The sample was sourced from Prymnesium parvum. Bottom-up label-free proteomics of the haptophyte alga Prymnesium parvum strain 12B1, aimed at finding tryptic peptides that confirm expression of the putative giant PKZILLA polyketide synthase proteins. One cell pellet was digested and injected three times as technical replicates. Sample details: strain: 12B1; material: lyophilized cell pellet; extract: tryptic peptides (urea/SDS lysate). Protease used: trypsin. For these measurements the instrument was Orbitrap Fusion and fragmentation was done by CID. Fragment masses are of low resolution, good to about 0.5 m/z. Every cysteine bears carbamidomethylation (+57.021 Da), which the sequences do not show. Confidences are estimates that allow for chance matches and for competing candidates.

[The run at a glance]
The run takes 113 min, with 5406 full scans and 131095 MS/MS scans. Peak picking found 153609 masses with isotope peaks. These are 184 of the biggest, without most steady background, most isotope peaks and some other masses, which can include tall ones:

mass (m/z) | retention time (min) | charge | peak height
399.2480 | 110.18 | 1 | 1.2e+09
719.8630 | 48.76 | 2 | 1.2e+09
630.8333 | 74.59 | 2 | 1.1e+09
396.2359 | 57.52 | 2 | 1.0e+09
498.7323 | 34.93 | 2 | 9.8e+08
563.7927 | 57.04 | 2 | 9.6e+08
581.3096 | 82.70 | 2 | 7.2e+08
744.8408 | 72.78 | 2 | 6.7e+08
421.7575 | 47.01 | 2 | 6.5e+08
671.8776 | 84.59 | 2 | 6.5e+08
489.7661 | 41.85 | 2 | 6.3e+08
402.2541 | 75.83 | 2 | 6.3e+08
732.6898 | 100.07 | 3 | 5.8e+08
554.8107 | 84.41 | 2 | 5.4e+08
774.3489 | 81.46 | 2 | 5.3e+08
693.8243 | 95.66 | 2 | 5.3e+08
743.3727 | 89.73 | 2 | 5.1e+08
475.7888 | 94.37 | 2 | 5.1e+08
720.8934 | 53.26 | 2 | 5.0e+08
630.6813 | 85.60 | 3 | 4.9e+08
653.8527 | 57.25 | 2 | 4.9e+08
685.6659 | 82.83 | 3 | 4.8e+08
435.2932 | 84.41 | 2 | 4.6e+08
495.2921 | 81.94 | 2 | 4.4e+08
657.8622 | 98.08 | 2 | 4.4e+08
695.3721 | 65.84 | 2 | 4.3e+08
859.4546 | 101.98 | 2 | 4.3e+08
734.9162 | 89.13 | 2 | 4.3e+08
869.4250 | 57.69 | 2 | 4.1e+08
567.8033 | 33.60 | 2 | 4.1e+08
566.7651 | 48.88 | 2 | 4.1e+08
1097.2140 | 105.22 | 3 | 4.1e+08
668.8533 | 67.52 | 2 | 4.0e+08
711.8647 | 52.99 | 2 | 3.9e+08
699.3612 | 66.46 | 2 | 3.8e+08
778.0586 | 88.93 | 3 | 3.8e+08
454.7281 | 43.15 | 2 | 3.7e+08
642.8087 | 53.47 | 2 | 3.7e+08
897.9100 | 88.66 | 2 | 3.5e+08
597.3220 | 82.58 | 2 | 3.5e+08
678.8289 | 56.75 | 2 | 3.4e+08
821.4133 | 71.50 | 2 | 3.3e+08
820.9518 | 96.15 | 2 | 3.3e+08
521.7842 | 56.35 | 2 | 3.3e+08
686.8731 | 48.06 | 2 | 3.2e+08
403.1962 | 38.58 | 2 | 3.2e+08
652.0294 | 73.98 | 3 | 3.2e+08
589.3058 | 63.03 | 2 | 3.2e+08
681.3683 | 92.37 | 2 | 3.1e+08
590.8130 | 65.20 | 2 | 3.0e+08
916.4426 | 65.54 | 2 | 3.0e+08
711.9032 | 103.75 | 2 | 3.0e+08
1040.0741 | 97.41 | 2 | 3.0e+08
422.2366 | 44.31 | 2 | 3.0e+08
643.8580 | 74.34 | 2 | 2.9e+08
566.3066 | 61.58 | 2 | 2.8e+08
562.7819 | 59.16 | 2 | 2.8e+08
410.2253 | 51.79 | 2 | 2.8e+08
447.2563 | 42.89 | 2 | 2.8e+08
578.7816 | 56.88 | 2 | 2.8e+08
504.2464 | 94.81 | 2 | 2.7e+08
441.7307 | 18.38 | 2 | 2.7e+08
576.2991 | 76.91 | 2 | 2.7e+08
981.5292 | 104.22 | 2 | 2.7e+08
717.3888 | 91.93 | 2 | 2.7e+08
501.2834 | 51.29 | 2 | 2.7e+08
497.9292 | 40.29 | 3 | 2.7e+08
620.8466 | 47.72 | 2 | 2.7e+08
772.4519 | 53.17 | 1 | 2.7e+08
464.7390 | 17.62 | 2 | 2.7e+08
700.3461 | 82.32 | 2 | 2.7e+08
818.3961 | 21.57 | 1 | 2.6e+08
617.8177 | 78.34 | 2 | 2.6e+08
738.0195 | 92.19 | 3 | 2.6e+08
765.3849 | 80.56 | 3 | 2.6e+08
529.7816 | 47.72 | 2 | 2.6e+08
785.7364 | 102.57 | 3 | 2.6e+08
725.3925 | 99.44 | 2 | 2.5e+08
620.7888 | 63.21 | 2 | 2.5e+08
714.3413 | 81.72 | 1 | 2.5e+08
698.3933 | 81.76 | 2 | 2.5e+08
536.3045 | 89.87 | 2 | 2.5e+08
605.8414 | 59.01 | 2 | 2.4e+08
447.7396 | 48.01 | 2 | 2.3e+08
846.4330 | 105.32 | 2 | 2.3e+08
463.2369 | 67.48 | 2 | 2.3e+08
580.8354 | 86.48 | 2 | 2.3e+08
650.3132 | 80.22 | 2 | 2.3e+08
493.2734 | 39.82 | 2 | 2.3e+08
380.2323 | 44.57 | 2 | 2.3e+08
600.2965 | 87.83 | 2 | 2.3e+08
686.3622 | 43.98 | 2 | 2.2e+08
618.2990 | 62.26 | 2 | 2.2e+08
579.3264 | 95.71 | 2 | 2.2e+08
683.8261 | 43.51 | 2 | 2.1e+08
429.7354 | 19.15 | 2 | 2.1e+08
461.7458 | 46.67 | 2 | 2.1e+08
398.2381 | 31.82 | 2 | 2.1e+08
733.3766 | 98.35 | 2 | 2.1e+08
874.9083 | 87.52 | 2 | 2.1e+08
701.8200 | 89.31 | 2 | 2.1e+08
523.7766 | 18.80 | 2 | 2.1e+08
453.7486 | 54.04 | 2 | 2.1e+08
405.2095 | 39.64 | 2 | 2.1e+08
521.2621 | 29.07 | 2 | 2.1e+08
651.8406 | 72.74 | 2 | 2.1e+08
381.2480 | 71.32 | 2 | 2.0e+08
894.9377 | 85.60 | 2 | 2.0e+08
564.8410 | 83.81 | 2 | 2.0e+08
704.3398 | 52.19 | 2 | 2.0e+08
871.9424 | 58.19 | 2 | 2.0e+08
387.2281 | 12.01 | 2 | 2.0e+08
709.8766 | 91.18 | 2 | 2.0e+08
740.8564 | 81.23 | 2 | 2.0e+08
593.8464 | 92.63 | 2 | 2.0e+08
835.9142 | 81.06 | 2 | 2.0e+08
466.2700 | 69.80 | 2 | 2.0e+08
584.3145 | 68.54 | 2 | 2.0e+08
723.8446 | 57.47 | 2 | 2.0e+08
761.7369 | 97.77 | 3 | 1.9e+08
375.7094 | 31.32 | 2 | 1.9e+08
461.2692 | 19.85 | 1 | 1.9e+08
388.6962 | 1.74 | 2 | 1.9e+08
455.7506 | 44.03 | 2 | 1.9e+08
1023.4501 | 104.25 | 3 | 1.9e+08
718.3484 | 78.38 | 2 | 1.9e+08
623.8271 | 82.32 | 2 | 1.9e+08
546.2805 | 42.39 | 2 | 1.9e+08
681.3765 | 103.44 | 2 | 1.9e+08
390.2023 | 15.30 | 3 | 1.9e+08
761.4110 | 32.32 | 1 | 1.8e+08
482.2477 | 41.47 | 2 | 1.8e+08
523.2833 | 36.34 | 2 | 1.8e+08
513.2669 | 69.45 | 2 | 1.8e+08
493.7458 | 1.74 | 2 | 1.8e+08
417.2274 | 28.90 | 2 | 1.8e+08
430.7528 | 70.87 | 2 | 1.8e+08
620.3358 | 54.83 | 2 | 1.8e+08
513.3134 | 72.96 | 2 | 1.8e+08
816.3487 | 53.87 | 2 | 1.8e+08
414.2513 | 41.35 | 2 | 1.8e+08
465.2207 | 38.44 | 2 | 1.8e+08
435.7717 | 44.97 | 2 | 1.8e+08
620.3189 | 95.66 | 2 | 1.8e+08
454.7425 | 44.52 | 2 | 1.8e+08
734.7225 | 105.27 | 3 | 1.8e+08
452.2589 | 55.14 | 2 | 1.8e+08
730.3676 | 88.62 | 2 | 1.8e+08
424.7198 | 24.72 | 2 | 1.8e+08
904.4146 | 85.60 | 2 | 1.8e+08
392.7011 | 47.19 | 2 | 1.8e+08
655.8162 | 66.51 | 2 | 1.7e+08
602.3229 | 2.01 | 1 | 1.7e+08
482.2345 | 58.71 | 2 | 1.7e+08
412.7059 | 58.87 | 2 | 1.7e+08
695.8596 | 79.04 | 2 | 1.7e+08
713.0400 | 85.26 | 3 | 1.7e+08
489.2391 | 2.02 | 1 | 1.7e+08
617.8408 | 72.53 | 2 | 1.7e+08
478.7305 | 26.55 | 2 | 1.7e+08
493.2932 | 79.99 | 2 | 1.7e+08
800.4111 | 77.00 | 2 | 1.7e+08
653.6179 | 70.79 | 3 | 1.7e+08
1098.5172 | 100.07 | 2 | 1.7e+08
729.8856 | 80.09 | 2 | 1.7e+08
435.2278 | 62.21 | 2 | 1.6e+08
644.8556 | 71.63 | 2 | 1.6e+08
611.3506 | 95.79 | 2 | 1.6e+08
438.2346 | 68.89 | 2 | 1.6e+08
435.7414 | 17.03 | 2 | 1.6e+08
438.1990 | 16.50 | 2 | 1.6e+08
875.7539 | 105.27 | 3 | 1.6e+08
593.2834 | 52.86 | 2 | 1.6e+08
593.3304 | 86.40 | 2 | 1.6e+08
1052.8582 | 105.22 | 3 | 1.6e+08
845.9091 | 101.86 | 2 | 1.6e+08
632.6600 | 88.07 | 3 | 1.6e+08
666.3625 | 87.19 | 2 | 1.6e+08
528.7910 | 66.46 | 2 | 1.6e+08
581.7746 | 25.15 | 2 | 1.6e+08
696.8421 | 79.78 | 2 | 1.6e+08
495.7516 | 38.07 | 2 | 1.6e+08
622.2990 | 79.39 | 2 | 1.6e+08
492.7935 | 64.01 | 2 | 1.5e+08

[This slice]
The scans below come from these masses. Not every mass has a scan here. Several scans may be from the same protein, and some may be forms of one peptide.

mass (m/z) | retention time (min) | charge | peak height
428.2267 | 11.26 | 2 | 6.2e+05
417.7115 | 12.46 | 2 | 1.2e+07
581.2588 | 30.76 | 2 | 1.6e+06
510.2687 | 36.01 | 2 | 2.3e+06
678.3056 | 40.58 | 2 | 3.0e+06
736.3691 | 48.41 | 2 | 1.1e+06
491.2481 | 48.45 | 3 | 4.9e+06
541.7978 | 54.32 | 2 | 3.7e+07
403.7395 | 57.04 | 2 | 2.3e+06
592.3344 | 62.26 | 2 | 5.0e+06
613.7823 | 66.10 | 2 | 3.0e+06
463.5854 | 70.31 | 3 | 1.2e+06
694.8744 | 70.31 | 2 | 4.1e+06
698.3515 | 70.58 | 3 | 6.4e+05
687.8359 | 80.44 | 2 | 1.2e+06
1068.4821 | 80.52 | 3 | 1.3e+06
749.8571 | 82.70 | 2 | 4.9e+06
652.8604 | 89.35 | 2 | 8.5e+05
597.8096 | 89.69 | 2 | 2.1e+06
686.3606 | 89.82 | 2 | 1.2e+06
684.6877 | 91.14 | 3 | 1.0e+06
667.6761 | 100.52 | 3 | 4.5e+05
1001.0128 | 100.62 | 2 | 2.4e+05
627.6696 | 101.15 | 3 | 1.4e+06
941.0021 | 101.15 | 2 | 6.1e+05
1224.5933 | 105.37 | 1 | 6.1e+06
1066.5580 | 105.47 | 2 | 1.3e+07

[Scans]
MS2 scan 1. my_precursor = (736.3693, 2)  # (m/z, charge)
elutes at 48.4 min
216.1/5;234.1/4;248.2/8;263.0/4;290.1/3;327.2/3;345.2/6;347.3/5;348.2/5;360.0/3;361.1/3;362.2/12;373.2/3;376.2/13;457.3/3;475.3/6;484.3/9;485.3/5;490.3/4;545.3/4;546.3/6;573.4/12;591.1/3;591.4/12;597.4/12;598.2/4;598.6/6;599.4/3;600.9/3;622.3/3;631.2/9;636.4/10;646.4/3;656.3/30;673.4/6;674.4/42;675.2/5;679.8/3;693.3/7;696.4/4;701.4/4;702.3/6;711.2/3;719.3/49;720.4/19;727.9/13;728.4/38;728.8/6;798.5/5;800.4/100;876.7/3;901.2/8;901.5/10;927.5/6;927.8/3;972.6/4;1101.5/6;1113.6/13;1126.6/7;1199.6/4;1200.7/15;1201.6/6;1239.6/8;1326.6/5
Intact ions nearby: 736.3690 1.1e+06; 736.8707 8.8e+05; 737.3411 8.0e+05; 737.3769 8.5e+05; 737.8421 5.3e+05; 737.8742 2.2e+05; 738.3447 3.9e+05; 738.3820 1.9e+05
Assignment: NSASGEETVLHLSK
Probability: 0.90
Assigned peaks: 591.4 = y11-H2O 2+ | 597.4 = y5 | 484.3 = y4 | 546.3 = b6 | 216.1 = y2-H2O | 347.3 = y3 | 696.4 = y6 | 1199.6 = y11 | 234.1 = y2 | 360.0 = b4

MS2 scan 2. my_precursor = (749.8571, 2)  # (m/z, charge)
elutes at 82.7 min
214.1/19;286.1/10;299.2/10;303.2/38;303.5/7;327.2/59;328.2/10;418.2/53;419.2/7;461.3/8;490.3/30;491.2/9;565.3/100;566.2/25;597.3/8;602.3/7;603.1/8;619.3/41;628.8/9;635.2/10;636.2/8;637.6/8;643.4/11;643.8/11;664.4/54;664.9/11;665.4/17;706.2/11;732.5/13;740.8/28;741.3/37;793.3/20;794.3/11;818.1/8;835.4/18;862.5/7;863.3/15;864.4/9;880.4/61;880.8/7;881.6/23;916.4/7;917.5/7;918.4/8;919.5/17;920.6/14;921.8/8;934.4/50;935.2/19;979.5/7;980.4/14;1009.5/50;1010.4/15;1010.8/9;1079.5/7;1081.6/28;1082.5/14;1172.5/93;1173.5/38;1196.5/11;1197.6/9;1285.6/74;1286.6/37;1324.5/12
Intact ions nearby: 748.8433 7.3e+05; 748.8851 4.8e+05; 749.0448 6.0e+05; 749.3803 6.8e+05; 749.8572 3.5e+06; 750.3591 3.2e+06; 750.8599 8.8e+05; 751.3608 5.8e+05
Assignment: NVLYESEVFDQR
Probability: 0.99
Assigned peaks: 565.3 = y4 | 1172.5 = y9 | 1285.6 = y10 | 880.4 = y7 | 327.2 = b3 | 664.4 = y5 | 418.2 = y3 | 934.4 = b8 | 1009.5 = y8 | 619.3 = b5 | 1173.5 = y9 M+1 | 303.2 = y2 | 1286.6 = y10 M+1 | 741.3 = p-H2O 2+ | 490.3 = b4 | 1081.6 = b9 | 566.2 = y4 M+1 | 793.3 = y6 | 214.1 = b2 | 935.2 = b8 M+1 | 835.4 = b7 | 1010.4 = y8 M+1 | 1082.5 = b9 M+1 | 1324.5 = b11 | 706.2 = b6 | 1196.5 = b10 | 794.3 = y6 M+1 | 643.4 = y10 2+ | 286.1 = y2-NH3 | 299.2 = a3 | 1197.6 = b10 M+1 | 491.2 = b4 M+1 | 602.3 = b5-NH3 | 917.5 = b8-NH3 | 916.4 = b8-H2O | 862.5 = y7-H2O | 419.2 = y3 M+1

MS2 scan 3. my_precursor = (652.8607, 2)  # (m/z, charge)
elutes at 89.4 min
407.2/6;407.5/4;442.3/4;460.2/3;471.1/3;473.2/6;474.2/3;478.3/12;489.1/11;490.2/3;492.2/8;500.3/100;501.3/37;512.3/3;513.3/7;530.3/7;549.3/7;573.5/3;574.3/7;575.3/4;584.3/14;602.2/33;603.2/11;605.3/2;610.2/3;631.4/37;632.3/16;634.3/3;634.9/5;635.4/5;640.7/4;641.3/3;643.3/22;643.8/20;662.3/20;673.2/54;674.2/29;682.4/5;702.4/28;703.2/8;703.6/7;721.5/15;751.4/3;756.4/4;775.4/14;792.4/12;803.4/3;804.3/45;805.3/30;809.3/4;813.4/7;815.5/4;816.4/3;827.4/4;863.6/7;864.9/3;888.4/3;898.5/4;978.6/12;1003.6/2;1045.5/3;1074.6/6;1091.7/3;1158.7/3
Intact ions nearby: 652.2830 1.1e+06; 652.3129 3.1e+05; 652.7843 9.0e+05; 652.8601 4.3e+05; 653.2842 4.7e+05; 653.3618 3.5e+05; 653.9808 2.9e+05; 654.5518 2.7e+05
Assignment: AAALDAAATAAFLK
Probability: 0.99
Assigned peaks: 643.8 = p-H2O 2+ | 721.5 = y7 | 775.4 = y8-NH3 | 584.3 = b7 | 478.3 = y4 | 792.4 = y8 | 978.6 = y10 | 549.3 = y5 | 863.6 = y9 | 513.3 = b6 | 1074.6 = y11-NH3 | 407.2 = y3 | 898.5 = b11 | 442.3 = b5 | 756.4 = b9 | 827.4 = b10 | 1091.7 = y11 | 1045.5 = b12 | 1158.7 = b13

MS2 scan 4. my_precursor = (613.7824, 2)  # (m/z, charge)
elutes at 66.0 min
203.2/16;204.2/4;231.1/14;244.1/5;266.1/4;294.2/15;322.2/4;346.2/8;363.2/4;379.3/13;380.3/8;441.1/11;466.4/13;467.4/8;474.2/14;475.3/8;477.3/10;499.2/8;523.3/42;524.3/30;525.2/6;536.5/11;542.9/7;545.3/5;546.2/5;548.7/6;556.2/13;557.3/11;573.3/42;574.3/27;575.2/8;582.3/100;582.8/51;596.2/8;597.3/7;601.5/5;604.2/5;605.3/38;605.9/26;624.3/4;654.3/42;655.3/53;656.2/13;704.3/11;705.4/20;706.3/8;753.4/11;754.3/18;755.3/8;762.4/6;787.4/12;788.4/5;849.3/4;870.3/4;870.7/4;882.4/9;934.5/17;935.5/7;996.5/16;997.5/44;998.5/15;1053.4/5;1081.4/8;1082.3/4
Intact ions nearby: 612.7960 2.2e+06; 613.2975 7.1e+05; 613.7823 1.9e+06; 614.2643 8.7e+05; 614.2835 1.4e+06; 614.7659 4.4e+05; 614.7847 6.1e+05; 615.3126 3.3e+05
Assignment: MVDQVMGSGFR
Probability: 0.99
Assigned peaks: 573.3 = b5 | 654.3 = y6 | 523.3 = y5 | 203.2 = a2 | 996.5 = y9 | 474.2 = b4 | 231.1 = b2 | 466.4 = y4 | 379.3 = y3 | 556.2 = b5-NH3 | 704.3 = b6 | 753.4 = y7 | 346.2 = b3 | 545.3 = a5 | 322.2 = y2

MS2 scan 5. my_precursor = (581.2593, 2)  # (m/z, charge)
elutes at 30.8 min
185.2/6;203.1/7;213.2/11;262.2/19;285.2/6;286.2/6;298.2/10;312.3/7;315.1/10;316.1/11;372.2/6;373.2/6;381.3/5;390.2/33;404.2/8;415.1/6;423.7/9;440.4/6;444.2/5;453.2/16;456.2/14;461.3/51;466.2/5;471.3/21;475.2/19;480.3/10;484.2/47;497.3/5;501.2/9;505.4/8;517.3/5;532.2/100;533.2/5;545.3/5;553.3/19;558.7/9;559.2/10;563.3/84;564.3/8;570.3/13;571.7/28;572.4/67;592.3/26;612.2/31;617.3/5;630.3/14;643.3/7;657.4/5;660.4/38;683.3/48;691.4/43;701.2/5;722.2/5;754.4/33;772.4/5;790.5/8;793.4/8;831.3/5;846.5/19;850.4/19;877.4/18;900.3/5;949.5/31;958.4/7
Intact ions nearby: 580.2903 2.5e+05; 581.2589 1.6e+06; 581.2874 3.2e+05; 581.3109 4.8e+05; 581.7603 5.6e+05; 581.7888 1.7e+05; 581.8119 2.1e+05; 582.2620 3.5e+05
Assignment: EGEWQAAQDK
Probability: 0.99
Assigned peaks: 532.2 = y5 | 572.4 = p-H2O 2+ | 461.3 = y4 | 683.3 = b6-H2O | 484.2 = b4-H2O | 660.4 = y6 | 390.2 = y3 | 754.4 = b7-H2O | 262.2 = y2 | 846.5 = y7 | 630.3 = b5 | 316.1 = b3 | 298.2 = b3-H2O | 423.7 = y7 2+ | 958.4 = y8-NH3 | 643.3 = y6-NH3 | 372.2 = y3-H2O | 772.4 = b7 | 701.2 = b6 | 444.2 = y4-NH3 | 533.2 = y5 M+1 | 900.3 = b8

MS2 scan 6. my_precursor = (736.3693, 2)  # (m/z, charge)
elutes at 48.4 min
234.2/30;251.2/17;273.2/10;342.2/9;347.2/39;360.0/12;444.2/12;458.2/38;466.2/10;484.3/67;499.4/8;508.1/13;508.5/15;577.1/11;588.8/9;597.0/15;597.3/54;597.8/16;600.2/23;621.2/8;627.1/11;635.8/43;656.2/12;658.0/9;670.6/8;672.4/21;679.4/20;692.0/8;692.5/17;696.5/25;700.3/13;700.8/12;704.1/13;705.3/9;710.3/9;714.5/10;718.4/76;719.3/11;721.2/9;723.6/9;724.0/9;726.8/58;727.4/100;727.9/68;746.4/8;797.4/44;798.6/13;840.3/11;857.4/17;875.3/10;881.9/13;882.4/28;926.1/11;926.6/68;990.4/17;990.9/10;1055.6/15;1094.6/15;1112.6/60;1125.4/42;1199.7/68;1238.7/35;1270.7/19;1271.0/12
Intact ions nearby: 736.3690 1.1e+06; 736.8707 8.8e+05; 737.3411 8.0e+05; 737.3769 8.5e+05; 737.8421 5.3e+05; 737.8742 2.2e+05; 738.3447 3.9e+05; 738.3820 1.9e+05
Same precursor as scan 1 and at about the same time. The peaks in common include scan 1's b4, y2, y3, y4, y5, y6 and y11.
Assignment: NSASGEETVLHLSK
Probability: 0.99
Assigned peaks: 727.4 = p-H2O 2+ | 926.6 = y8 | 1199.7 = y11 | 484.3 = y4 | 1112.6 = y10 | 597.3 = y5 | 797.4 = y7 | 635.8 = y12 2+ | 1125.4 = b11 | 347.2 = y3 | 1238.7 = b12 | 234.2 = y2 | 696.5 = y6 | 679.4 = y6-NH3 or y13 2+ | 1270.7 = y12 | 857.4 = b9-H2O | 1094.6 = y10-H2O | 1055.6 = y9 | 798.6 = y7 M+1 | 360.0 = b4 | 875.3 = b9 | 273.2 = b3 | 342.2 = b4-H2O

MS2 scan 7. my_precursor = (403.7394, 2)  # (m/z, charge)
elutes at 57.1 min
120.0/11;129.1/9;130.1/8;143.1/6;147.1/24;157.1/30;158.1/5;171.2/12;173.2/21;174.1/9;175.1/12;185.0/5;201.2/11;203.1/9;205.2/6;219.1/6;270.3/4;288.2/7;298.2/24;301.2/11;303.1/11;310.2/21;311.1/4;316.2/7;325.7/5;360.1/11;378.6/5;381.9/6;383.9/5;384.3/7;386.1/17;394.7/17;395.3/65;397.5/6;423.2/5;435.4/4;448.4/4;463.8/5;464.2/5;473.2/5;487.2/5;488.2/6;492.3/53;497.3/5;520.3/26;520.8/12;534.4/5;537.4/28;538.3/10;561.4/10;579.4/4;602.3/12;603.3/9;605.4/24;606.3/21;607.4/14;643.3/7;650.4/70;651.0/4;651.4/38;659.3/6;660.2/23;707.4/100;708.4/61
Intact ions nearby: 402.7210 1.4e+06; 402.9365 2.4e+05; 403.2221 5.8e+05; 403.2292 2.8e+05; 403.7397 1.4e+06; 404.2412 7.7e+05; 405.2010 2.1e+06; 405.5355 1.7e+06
Assignment: VGLNLYK
Probability: 0.99
Assigned peaks: 707.4 = y6 | 650.4 = y5 | 157.1 = b2 | 537.4 = y4 | 520.3 = y4-NH3 | 147.1 = y1 | 660.2 = b6 | 310.2 = y2 | 394.7 = p-H2O 2+ | 538.3 = y4 M+1 | 129.1 = a2 or y1-H2O | 384.3 = b4 | 643.3 = b6-NH3 | 497.3 = b5 | 325.7 = y5 2+ | 423.2 = y3 | 270.3 = b3

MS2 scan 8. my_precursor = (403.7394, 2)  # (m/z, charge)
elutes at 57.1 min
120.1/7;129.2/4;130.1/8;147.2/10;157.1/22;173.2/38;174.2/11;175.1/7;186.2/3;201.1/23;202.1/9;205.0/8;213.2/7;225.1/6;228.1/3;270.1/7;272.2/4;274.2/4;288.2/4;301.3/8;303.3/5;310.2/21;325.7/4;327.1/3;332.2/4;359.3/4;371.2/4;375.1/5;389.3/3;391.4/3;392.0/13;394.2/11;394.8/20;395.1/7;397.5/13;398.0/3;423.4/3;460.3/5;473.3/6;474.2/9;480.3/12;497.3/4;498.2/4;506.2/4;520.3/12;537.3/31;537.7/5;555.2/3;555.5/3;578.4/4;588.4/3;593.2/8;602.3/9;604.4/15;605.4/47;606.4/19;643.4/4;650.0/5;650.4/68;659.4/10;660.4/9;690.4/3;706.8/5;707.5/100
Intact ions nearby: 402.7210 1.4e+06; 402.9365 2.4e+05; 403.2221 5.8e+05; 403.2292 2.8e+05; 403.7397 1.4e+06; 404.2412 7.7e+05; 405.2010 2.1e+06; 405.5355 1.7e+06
The same precursor as scan 7 and at about the same time. The peaks in common include that scan's b5, b6, y1, y2, y3, y4, y5 and y6.
Assignment: VGLNLYK
Probability: 0.99
Assigned peaks: 707.5 = y6 | 650.4 = y5 | 537.3 = y4 | 157.1 = b2 | 310.2 = y2 | 394.8 = p-H2O 2+ | 480.3 = b5-NH3 | 520.3 = y4-NH3 | 147.2 = y1 | 660.4 = b6 | 130.1 = y1-NH3 | 497.3 = b5 | 643.4 = b6-NH3 | 423.4 = y3 | 690.4 = y6-NH3

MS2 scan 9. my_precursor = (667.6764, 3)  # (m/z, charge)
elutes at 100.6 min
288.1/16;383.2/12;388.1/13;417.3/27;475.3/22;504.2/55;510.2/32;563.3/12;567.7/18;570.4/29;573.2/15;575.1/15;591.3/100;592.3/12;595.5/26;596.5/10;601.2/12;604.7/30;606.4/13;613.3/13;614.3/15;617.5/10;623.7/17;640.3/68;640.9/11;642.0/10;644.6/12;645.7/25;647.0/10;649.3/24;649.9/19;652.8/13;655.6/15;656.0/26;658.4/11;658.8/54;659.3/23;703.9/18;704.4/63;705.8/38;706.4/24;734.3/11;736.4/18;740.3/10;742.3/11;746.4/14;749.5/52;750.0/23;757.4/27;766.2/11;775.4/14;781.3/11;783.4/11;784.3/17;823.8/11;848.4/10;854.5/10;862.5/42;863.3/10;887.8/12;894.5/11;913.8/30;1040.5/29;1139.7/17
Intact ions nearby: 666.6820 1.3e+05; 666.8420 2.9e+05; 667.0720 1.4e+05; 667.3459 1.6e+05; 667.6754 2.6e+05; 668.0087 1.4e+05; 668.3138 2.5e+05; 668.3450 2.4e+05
Assignment: LAAVGAADGGADAVSALSSELR
Probability: 0.99
Assigned peaks: 591.3 = y5 | 640.3 = b16-H2O 2+ | 704.4 = y6 | 504.2 = y4 | 749.5 = b18 2+ | 862.5 = y8 | 705.8 = b17 2+ | 570.4 = b14 2+ | 1040.5 = b13 | 757.4 = y7-H2O | 417.3 = y3 | 649.3 = b16 2+ | 1139.7 = b14 | 288.1 = y2 | 614.3 = b15 2+ | 775.4 = y7 | 592.3 = y5 M+1 | 823.8 = y18 2+ | 783.4 = b10 | 863.3 = y8 M+1 | 854.5 = b11 | 848.4 = b20-H2O 2+

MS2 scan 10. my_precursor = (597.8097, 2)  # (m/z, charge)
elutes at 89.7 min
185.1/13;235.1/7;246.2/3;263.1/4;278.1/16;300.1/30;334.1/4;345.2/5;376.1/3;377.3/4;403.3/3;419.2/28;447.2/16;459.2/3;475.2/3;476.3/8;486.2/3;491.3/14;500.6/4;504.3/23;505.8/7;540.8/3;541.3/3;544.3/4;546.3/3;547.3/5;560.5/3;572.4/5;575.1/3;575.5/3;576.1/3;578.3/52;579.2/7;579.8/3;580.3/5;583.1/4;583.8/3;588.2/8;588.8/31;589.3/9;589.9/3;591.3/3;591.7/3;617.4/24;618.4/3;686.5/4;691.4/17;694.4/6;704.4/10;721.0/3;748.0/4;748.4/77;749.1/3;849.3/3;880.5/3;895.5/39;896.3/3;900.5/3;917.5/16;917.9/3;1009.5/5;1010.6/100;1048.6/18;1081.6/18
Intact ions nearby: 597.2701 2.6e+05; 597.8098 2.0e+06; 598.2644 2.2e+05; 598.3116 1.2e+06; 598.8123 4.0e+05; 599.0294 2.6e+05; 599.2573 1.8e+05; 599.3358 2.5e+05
Assignment: IADFGLSNVMK
Probability: 0.99
Assigned peaks: 1010.6 = y9 | 748.4 = y7 | 578.3 = y5 | 895.5 = y8 | 588.8 = p-H2O 2+ | 300.1 = b3 | 419.2 = a4 | 617.4 = b6 | 504.3 = b5 | 1081.6 = y10 | 1048.6 = b10 | 691.4 = y6 | 917.5 = b9 | 278.1 = y2 | 447.2 = b4 | 491.3 = y4 | 185.1 = b2 | 704.4 = b7 | 476.3 = a5 | 579.2 = y5 M+1 | 505.8 = y9 2+ | 377.3 = y3 | 541.3 = y10 2+ | 486.2 = b5-H2O | 900.5 = b9-NH3 | 618.4 = b6 M+1

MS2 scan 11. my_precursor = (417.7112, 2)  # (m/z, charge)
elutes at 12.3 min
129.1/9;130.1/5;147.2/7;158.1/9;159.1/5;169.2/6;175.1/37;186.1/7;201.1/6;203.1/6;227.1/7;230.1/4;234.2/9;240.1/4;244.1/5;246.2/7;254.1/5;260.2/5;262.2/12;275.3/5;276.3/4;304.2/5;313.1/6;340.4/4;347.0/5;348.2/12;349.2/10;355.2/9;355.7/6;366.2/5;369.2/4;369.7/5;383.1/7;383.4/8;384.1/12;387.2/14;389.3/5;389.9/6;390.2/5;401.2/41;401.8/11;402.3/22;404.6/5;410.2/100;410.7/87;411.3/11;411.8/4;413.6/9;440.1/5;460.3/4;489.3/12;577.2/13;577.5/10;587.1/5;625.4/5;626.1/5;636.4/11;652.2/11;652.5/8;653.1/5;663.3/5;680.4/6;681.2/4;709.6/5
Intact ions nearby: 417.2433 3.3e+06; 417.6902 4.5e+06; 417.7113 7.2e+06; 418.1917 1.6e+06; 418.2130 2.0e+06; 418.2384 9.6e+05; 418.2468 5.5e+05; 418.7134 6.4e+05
Assignment: unknown

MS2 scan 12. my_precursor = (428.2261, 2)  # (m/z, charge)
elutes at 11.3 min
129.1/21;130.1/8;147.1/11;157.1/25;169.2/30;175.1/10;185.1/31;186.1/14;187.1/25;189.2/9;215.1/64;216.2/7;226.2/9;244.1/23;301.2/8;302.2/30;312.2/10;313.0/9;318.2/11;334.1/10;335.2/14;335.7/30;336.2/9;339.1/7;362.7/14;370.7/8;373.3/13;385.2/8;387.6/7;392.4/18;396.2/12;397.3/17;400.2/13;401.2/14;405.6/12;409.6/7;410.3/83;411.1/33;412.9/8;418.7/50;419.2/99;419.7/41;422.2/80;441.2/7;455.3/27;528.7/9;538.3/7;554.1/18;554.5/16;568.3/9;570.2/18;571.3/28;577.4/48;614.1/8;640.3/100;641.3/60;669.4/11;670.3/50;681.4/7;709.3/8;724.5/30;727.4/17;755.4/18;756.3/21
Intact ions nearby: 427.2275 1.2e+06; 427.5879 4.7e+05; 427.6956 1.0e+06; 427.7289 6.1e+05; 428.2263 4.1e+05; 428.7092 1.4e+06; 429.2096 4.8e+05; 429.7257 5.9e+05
Assignment: MGLVHNGK
Probability: 0.99
Assigned peaks: 419.2 = p-H2O 2+ | 302.2 = b3 | 724.5 = y7 | 455.3 = y4 | 187.1 = y2-NH3 | 129.1 = y1-H2O | 554.5 = y5 | 401.2 = b4 | 362.7 = y7 2+ | 318.2 = y3 | 147.1 = y1 | 189.2 = b2 | 709.3 = b7 | 301.2 = y3-NH3 | 681.4 = a7 | 538.3 = b5

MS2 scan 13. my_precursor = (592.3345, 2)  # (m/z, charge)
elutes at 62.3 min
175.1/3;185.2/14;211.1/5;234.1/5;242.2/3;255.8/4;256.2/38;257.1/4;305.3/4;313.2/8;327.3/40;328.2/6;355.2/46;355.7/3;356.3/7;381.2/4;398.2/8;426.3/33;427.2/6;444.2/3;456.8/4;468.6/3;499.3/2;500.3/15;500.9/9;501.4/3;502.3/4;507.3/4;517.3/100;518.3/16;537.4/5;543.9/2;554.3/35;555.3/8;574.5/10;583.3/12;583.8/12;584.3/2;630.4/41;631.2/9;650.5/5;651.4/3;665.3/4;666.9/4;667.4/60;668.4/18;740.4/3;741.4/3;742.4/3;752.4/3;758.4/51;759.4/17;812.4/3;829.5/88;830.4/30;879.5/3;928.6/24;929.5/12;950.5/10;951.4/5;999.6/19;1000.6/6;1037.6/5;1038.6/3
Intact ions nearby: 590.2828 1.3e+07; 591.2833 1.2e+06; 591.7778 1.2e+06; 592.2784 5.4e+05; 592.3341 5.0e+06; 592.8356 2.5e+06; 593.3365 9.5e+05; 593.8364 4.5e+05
Assignment: ALAVAQLPDASK
Probability: 0.99
Assigned peaks: 517.3 = y5 | 829.5 = y8 | 667.4 = b7 | 758.4 = y7 | 355.2 = b4 | 630.4 = y6 | 327.3 = a4 | 256.2 = b3 | 554.3 = b6 | 426.3 = b5 | 830.4 = y8 M+1 | 928.6 = y9 | 999.6 = y10 | 668.4 = b7 M+1 | 759.4 = y7 M+1 | 518.3 = y5 M+1 | 500.3 = y5-NH3 or y10 2+ | 185.2 = b2 | 929.5 = y9 M+1 | 583.3 = p-H2O 2+ | 950.5 = b10 | 631.2 = y6 M+1 | 555.3 = b6 M+1 | 398.2 = a5 | 1000.6 = y10 M+1 | 427.2 = b5 M+1 | 234.1 = y2 | 650.5 = b7-NH3 | 537.4 = b6-NH3 | 1037.6 = b11 | 951.4 = b10 M+1 | 305.3 = y3 | 740.4 = y7-H2O | 879.5 = b9 | 812.4 = y8-NH3 | 1038.6 = b11 M+1 | 499.3 = y5-H2O

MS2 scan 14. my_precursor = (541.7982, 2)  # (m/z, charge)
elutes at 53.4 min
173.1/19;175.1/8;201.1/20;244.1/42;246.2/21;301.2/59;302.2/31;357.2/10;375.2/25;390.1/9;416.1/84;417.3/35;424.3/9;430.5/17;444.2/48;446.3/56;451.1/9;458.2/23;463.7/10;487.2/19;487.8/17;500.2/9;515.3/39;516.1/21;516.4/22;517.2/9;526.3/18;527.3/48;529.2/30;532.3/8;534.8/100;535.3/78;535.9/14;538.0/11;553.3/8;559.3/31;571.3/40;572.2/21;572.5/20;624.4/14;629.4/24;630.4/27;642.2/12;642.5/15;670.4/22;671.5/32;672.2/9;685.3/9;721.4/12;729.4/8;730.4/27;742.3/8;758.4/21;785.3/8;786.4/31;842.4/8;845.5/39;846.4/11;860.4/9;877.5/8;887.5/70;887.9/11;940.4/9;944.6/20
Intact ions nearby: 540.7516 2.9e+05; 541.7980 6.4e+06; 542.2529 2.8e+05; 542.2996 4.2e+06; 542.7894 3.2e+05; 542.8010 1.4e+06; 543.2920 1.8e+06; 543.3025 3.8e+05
Assignment: ATAAPVAASPAR
Probability: 0.40
Other contenders: GALVAVNPADR, 0.20
Assigned peaks (top candidate): 244.1 = b3 | 671.5 = y7 | 246.2 = y2 | 173.1 = b2 | 175.1 = y1

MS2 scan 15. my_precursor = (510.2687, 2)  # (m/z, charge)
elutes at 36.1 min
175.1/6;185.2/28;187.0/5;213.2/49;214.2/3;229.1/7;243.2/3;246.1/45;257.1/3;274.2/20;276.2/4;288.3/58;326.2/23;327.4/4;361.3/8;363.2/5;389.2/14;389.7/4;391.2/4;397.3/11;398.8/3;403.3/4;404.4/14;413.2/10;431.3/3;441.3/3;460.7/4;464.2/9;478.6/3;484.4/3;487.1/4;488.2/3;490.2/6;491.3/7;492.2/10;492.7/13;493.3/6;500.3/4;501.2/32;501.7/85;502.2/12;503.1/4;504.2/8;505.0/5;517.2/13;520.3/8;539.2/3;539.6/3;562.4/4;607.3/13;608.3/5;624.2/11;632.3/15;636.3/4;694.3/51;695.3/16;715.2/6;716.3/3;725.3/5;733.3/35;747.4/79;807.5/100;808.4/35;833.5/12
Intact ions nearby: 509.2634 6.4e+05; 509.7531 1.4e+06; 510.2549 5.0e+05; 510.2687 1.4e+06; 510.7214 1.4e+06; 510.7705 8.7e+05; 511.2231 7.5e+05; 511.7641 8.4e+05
Assignment: VLLSSDETR
Probability: 0.99
Assigned peaks: 807.5 = y7 | 501.7 = p-H2O 2+ | 694.3 = y6 | 213.2 = b2 | 808.4 = y7 M+1 | 185.2 = a2 | 326.2 = b3 | 695.3 = y6 M+1 | 404.4 = y7 2+ | 607.3 = y5 | 413.2 = b4 | 520.3 = y4 | 175.1 = y1 | 608.3 = y5 M+1 | 276.2 = y2 | 500.3 = b5

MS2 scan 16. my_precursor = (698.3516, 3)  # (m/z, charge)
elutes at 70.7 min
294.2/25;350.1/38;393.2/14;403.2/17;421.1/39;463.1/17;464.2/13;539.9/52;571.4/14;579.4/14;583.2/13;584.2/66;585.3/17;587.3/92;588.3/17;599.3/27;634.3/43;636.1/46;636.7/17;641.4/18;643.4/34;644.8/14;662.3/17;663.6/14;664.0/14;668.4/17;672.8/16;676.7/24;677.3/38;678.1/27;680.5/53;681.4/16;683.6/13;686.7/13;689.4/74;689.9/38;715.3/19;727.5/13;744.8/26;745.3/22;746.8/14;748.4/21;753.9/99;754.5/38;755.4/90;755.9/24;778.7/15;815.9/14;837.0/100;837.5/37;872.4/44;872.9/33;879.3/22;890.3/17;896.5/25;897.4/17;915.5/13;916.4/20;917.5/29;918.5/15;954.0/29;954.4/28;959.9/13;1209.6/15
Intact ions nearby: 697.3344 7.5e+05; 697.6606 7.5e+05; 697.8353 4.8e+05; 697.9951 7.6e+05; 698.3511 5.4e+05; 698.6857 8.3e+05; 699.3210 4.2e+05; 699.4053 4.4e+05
Assignment: ADYAYGETGSPPKIPGGATLK
Probability: 0.99
Assigned peaks: 837.0 = y17 2+ | 755.4 = y16 2+ | 584.2 = b5 | 539.9 = y11 2+ | 872.4 = y18 2+ | 421.1 = b4 | 350.1 = b3 | 643.4 = y7 | 954.0 = y19 2+ | 917.5 = b19 2+ | 641.4 = b6 | 662.3 = y14 2+ | 403.2 = b4-H2O | 585.3 = b5 M+1 | 1209.6 = b12 | 583.2 = y12 2+

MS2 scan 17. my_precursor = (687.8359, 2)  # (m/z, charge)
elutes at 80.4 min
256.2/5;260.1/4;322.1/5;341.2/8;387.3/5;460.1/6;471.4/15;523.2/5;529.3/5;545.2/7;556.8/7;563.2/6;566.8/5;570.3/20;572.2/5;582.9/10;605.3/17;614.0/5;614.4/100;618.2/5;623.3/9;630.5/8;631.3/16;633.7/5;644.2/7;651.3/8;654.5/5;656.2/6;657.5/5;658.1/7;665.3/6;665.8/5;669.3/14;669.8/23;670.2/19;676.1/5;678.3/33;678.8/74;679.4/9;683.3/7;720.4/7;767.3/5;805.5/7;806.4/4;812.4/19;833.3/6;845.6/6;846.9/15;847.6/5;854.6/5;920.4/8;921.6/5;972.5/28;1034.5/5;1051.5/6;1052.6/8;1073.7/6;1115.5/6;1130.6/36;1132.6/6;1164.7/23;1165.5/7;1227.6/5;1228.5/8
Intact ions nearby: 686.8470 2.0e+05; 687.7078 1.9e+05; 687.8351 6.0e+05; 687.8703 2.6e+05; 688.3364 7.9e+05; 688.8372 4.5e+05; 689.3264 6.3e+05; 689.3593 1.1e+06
Assignment: unknown

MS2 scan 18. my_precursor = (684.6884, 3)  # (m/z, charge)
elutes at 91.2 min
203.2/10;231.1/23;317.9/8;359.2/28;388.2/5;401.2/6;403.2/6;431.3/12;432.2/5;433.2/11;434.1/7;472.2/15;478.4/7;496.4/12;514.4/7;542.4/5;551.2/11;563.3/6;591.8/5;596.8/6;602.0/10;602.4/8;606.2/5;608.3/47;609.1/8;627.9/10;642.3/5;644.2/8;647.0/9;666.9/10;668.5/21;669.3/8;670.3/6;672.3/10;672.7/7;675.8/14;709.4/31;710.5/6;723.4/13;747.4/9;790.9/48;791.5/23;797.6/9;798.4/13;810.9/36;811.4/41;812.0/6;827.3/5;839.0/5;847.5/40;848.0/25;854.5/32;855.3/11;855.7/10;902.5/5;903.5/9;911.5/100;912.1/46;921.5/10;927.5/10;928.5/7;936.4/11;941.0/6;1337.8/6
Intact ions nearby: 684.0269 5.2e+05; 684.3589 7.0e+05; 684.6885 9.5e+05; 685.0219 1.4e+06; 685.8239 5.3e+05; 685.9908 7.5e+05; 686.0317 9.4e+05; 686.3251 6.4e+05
Assignment: MVQLSRPNAQEFLEVYK
Probability: 0.99
Assigned peaks: 911.5 = y15 2+ | 790.9 = y13 2+ | 608.3 = y15 3+ | 847.5 = y14 2+ | 359.2 = b3 | 231.1 = b2 | 472.2 = b4 | 798.4 = y6 | 627.9 = b11 2+ | 927.5 = y7 | 203.2 = a2 | 747.4 = y12 2+ | 928.5 = y7 M+1 | 1337.8 = y11 | 563.3 = b10 2+ | 902.5 = y15-H2O 2+ | 542.4 = b5-NH3

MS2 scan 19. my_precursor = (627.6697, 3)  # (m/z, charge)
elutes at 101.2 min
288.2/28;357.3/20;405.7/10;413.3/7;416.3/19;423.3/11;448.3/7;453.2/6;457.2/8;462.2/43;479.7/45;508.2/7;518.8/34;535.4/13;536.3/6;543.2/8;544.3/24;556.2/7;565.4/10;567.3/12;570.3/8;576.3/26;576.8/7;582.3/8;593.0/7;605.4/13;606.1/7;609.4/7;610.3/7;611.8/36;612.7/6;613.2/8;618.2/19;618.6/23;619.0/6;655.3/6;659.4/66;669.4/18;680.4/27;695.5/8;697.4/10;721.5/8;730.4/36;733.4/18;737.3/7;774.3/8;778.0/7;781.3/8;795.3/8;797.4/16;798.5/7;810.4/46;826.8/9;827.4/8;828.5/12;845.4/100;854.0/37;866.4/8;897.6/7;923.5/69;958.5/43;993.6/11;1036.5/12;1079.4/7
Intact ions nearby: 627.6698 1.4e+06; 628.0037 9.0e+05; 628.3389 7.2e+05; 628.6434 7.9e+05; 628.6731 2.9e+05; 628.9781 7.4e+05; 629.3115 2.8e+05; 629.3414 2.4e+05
Assignment: DLKPENLLLDADQQLR
Probability: 0.99
Assigned peaks: 845.4 = y7 | 923.5 = b8 | 659.4 = y5 | 810.4 = b7 | 479.7 = y8 2+ | 958.5 = y8 | 462.2 = b8 2+ | 854.0 = b15 2+ | 730.4 = y6 | 611.8 = b11 2+ | 518.8 = b9 2+ | 288.2 = y2 | 680.4 = b6-NH3 | 576.3 = b10 2+ | 544.3 = y4 | 357.3 = b3 | 416.3 = y3 | 669.4 = b12 2+ or a6 | 733.4 = b13 2+ | 797.4 = b14 2+ | 1036.5 = b9 | 828.5 = y7-NH3 | 423.3 = y7 2+ | 405.7 = b7 2+ | 697.4 = b6 | 826.8 = y14 2+ | 593.0 = y10 2+

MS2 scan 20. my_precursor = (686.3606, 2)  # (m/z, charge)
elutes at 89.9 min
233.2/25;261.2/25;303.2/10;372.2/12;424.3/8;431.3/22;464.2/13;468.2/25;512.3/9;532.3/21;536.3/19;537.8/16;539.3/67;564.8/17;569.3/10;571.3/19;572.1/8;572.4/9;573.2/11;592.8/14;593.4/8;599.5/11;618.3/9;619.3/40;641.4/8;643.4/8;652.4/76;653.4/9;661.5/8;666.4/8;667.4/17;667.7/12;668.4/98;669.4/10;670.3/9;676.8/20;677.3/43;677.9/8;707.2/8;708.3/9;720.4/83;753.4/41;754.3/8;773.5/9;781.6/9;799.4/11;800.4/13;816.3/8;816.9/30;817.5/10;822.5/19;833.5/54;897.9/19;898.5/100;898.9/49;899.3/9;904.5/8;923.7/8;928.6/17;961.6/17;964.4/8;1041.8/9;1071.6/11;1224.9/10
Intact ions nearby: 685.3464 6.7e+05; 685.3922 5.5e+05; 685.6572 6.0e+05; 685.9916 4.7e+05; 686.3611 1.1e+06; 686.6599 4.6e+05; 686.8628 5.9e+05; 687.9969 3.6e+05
Assignment: [Gln->pyro-Glu]-QSVLGAITSTQQR
Probability: 0.99
Assigned peaks: 720.4 = y6 | 652.4 = b7 | 539.3 = b6 | 833.5 = y7 | 677.3 = p-H2O 2+ | 753.4 = b8 | 619.3 = y5 | 468.2 = b5 | 431.3 = y3 | 532.3 = y4 | 822.5 = b9-H2O | 961.6 = y9 | 537.8 = y10 2+ | 303.2 = y2 | 653.4 = b7 M+1 | 904.5 = y8 | 754.3 = b8 M+1 | 816.3 = y7-NH3 | 923.7 = b10-H2O

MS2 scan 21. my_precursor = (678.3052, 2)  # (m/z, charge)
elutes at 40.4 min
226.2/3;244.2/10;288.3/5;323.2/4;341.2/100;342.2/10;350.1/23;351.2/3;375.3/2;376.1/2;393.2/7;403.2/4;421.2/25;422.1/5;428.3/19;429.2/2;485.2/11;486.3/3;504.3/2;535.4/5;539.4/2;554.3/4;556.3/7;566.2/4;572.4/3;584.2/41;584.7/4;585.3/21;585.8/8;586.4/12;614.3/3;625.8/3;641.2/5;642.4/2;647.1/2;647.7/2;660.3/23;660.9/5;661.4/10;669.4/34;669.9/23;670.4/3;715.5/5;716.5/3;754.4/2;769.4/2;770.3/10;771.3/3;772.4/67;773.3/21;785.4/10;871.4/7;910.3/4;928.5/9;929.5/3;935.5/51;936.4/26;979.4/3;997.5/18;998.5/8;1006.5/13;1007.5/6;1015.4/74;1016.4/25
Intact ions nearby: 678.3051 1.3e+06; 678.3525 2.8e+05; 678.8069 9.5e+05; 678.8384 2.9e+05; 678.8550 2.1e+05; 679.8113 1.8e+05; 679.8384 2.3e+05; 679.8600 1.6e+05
Relative to scan 16, the neutral mass is about 737.44 Da lighter. Recurring here: that scan's b3, b4, b5 and b6.
Assignment: ADYAYGETGSPPK
Probability: 0.99
Assigned peaks: 341.2 = y3 | 1015.4 = b10 | 772.4 = y8 | 935.5 = y9 | 584.2 = b5 | 669.4 = p-H2O 2+ | 936.4 = y9 M+1 | 1016.4 = b10 M+1 | 421.2 = b4 | 350.1 = b3 | 773.3 = y8 M+1 | 428.3 = y4 | 997.5 = b10-H2O | 1006.5 = y10 | 485.2 = y5 | 770.3 = b7 | 244.2 = y2 | 928.5 = b9 | 998.5 = b10-H2O M+1 | 556.3 = a5 | 393.2 = a4 | 871.4 = b8 | 1007.5 = y10 M+1 | 641.2 = b6 | 422.1 = b4 M+1 | 715.5 = y7 | 566.2 = b5-H2O | 403.2 = b4-H2O | 323.2 = y3-H2O | 910.3 = b9-H2O | 351.2 = b3 M+1 | 486.3 = y5 M+1 | 771.3 = b7 M+1 | 226.2 = y2-H2O | 929.5 = b9 M+1 | 642.4 = b6 M+1 | 429.2 = y4 M+1 | 754.4 = y8-H2O

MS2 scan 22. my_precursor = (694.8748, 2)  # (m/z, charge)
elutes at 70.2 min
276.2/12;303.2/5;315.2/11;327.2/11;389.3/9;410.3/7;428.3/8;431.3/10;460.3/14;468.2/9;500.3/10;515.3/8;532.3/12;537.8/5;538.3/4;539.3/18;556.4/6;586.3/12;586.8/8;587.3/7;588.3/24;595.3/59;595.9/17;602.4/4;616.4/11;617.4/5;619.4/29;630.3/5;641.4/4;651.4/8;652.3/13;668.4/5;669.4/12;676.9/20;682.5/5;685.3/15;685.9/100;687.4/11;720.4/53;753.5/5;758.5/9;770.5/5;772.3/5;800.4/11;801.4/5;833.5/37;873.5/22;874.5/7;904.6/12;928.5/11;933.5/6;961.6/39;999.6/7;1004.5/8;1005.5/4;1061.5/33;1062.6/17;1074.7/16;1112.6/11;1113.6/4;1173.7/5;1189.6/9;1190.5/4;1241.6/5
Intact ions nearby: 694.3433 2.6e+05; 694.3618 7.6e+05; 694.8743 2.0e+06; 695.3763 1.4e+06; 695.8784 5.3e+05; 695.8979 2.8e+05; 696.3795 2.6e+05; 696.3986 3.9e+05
Compared with scan 20, this peptide measures about 17.03 Da heavier. The peaks in common include that scan's y3, y4, y5, y6, y7, y8, y9 and y10 2+. Moved by the same mass: that scan's b6 to 556.4, b7 to 669.4, b8 to 770.5.
Assignment: QSVLGAITSTQQR
Probability: 0.99
Assigned peaks: 685.9 = p-H2O 2+ | 720.4 = y6 | 961.6 = y9 | 833.5 = y7 | 619.4 = y5 | 539.3 = b6-NH3 | 1074.7 = y10 | 652.3 = b7-NH3 | 669.4 = b7 | 532.3 = y4 | 904.6 = y8 | 315.2 = b3 | 431.3 = y3 | 468.2 = b5-NH3 | 515.3 = y4-NH3 | 428.3 = b4 | 651.4 = b7-H2O | 410.3 = b4-H2O | 556.4 = b6 | 1173.7 = y11 | 770.5 = b8 | 753.5 = b8-NH3 | 303.2 = y2 | 537.8 = y10 2+ | 538.3 = b6-H2O | 602.4 = y5-NH3 | 641.4 = a7

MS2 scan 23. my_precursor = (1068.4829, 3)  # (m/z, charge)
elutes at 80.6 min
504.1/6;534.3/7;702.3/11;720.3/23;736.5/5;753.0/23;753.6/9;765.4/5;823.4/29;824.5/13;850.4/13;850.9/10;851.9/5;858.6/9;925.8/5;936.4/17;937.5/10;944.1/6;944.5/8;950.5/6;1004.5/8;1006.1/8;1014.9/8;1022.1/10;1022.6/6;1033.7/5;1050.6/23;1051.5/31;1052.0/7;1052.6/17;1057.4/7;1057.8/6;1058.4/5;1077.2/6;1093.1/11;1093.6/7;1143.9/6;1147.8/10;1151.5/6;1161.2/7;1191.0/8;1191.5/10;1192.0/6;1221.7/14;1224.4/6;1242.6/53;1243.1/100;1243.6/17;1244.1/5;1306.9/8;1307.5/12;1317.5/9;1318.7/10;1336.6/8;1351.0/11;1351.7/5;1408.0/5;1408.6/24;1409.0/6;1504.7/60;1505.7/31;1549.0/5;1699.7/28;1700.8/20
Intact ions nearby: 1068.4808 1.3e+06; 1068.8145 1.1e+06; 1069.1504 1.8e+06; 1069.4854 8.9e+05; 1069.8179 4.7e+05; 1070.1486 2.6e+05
Assignment: AADMDSEPTTAARPEGVPADAVDISSDGGLCK
Probability: 0.99
Assigned peaks: 1243.1 = y25 2+ | 1504.7 = y15 | 1505.7 = y15 M+1 | 1051.5 = y10 | 823.4 = y8 | 1699.7 = b17 | 1408.6 = y28 2+ | 753.0 = y15 2+ | 720.3 = b7 | 1700.8 = b17 M+1 | 936.4 = y9 | 1221.7 = y12 | 850.4 = b17 2+ | 824.5 = y8 M+1 | 1307.5 = y26 2+ | 1351.0 = y27 2+ | 702.3 = b7-H2O | 1093.1 = y22 2+ | 1191.5 = b24 2+ | 1318.7 = y13-H2O | 937.5 = y9 M+1 | 1022.1 = y20 2+ | 1317.5 = b13 | 1336.6 = y13 | 1057.4 = y21 2+ | 534.3 = y5 | 504.1 = b5 | 1077.2 = b22 2+ | 944.1 = y19 2+ | 736.5 = y7

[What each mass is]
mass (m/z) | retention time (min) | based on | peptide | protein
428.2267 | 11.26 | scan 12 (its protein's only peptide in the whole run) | MGLVHNGK | 30S ribosomal protein S19, chloroplastic (A0AB34JIJ7) (rests on one peptide)
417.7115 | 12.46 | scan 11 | unassigned | -
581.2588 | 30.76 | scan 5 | EGEWQAAQDK | peptidylprolyl isomerase (A0AB34JN01)
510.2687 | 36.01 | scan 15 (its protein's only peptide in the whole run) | VLLSSDETR | Hint domain-containing protein (A0AB34JXX7) (rests on one peptide)
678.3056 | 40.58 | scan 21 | ADYAYGETGSPPK | peptidylprolyl isomerase (A0AB34JN01)
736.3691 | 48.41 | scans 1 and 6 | NSASGEETVLHLSK | eRF1/Pelota-like N-terminal domain-containing protein (A0AB34JM44)
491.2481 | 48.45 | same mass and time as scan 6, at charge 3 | NSASGEETVLHLSK | eRF1/Pelota-like N-terminal domain-containing protein (A0AB34JM44)
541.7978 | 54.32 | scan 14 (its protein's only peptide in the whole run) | ATAAPVAASPAR (only a guess) | C2 domain-containing protein (A0AB34JDQ0), if the peptide is right (rests on one peptide)
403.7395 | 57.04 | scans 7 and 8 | VGLNLYK | non-specific serine/threonine protein kinase (A0AB34JTI7)
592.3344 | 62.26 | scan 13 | ALAVAQLPDASK | peptidylprolyl isomerase (A0AB34JN01)
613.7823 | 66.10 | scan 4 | MVDQVMGSGFR | DM10 domain-containing protein (A0AB34IBW3)
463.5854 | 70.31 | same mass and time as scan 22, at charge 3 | QSVLGAITSTQQR | eRF1/Pelota-like N-terminal domain-containing protein (A0AB34JM44)
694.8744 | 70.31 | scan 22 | QSVLGAITSTQQR | eRF1/Pelota-like N-terminal domain-containing protein (A0AB34JM44)
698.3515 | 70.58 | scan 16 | ADYAYGETGSPPKIPGGATLK | peptidylprolyl isomerase (A0AB34JN01)
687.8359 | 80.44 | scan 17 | unassigned | -
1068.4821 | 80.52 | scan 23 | AADMDSEPTTAARPEGVPADAVDISSDGGLCK | peptidylprolyl isomerase (A0AB34JN01)
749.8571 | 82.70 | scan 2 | NVLYESEVFDQR | eRF1/Pelota-like N-terminal domain-containing protein (A0AB34JM44)
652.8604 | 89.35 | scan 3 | AAALDAAATAAFLK | PPM-type phosphatase domain-containing protein (A0AB34JUR5)
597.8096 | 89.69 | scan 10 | IADFGLSNVMK | non-specific serine/threonine protein kinase (A0AB34JTI7)
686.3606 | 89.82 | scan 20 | [Gln->pyro-Glu]-QSVLGAITSTQQR | eRF1/Pelota-like N-terminal domain-containing protein (A0AB34JM44)
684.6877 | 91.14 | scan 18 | MVQLSRPNAQEFLEVYK | DM10 domain-containing protein (A0AB34IBW3)
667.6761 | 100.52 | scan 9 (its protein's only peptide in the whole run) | LAAVGAADGGADAVSALSSELR | KIF-binding protein (A0AB34JNV3) (rests on one peptide)
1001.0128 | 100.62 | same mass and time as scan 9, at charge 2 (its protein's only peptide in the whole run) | LAAVGAADGGADAVSALSSELR | KIF-binding protein (A0AB34JNV3) (rests on one peptide)
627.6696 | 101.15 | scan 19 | DLKPENLLLDADQQLR | non-specific serine/threonine protein kinase (A0AB34JTI7)
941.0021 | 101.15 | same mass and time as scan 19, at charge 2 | DLKPENLLLDADQQLR | non-specific serine/threonine protein kinase (A0AB34JTI7)
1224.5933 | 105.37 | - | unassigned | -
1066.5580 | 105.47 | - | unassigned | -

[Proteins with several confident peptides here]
- Scans 1, 2, 6, 20 and 22: 3 peptides of eRF1/Pelota-like N-terminal domain-containing protein (AB1Y20_017421, A0AB34JM44). These scans cover residues 71-83, 236-247 and 337-350 of its 432 residues.
- Scans 4 and 18: 2 peptides of DM10 domain-containing protein (AB1Y20_016614, A0AB34IBW3). These scans cover residues 219-229 and 235-251 of its 340 residues.
- Scans 5, 13, 16, 21 and 23: 5 peptides of peptidylprolyl isomerase (AB1Y20_017567, A0AB34JN01). These scans cover residues 2-33, 109-129, 169-178 and 232-243 of its 457 residues.
- Scans 7, 8, 10 and 19: 3 peptides of non-specific serine/threonine protein kinase (AB1Y20_019265, A0AB34JTI7). These scans cover residues 134-160 and 461-467 of its 500 residues.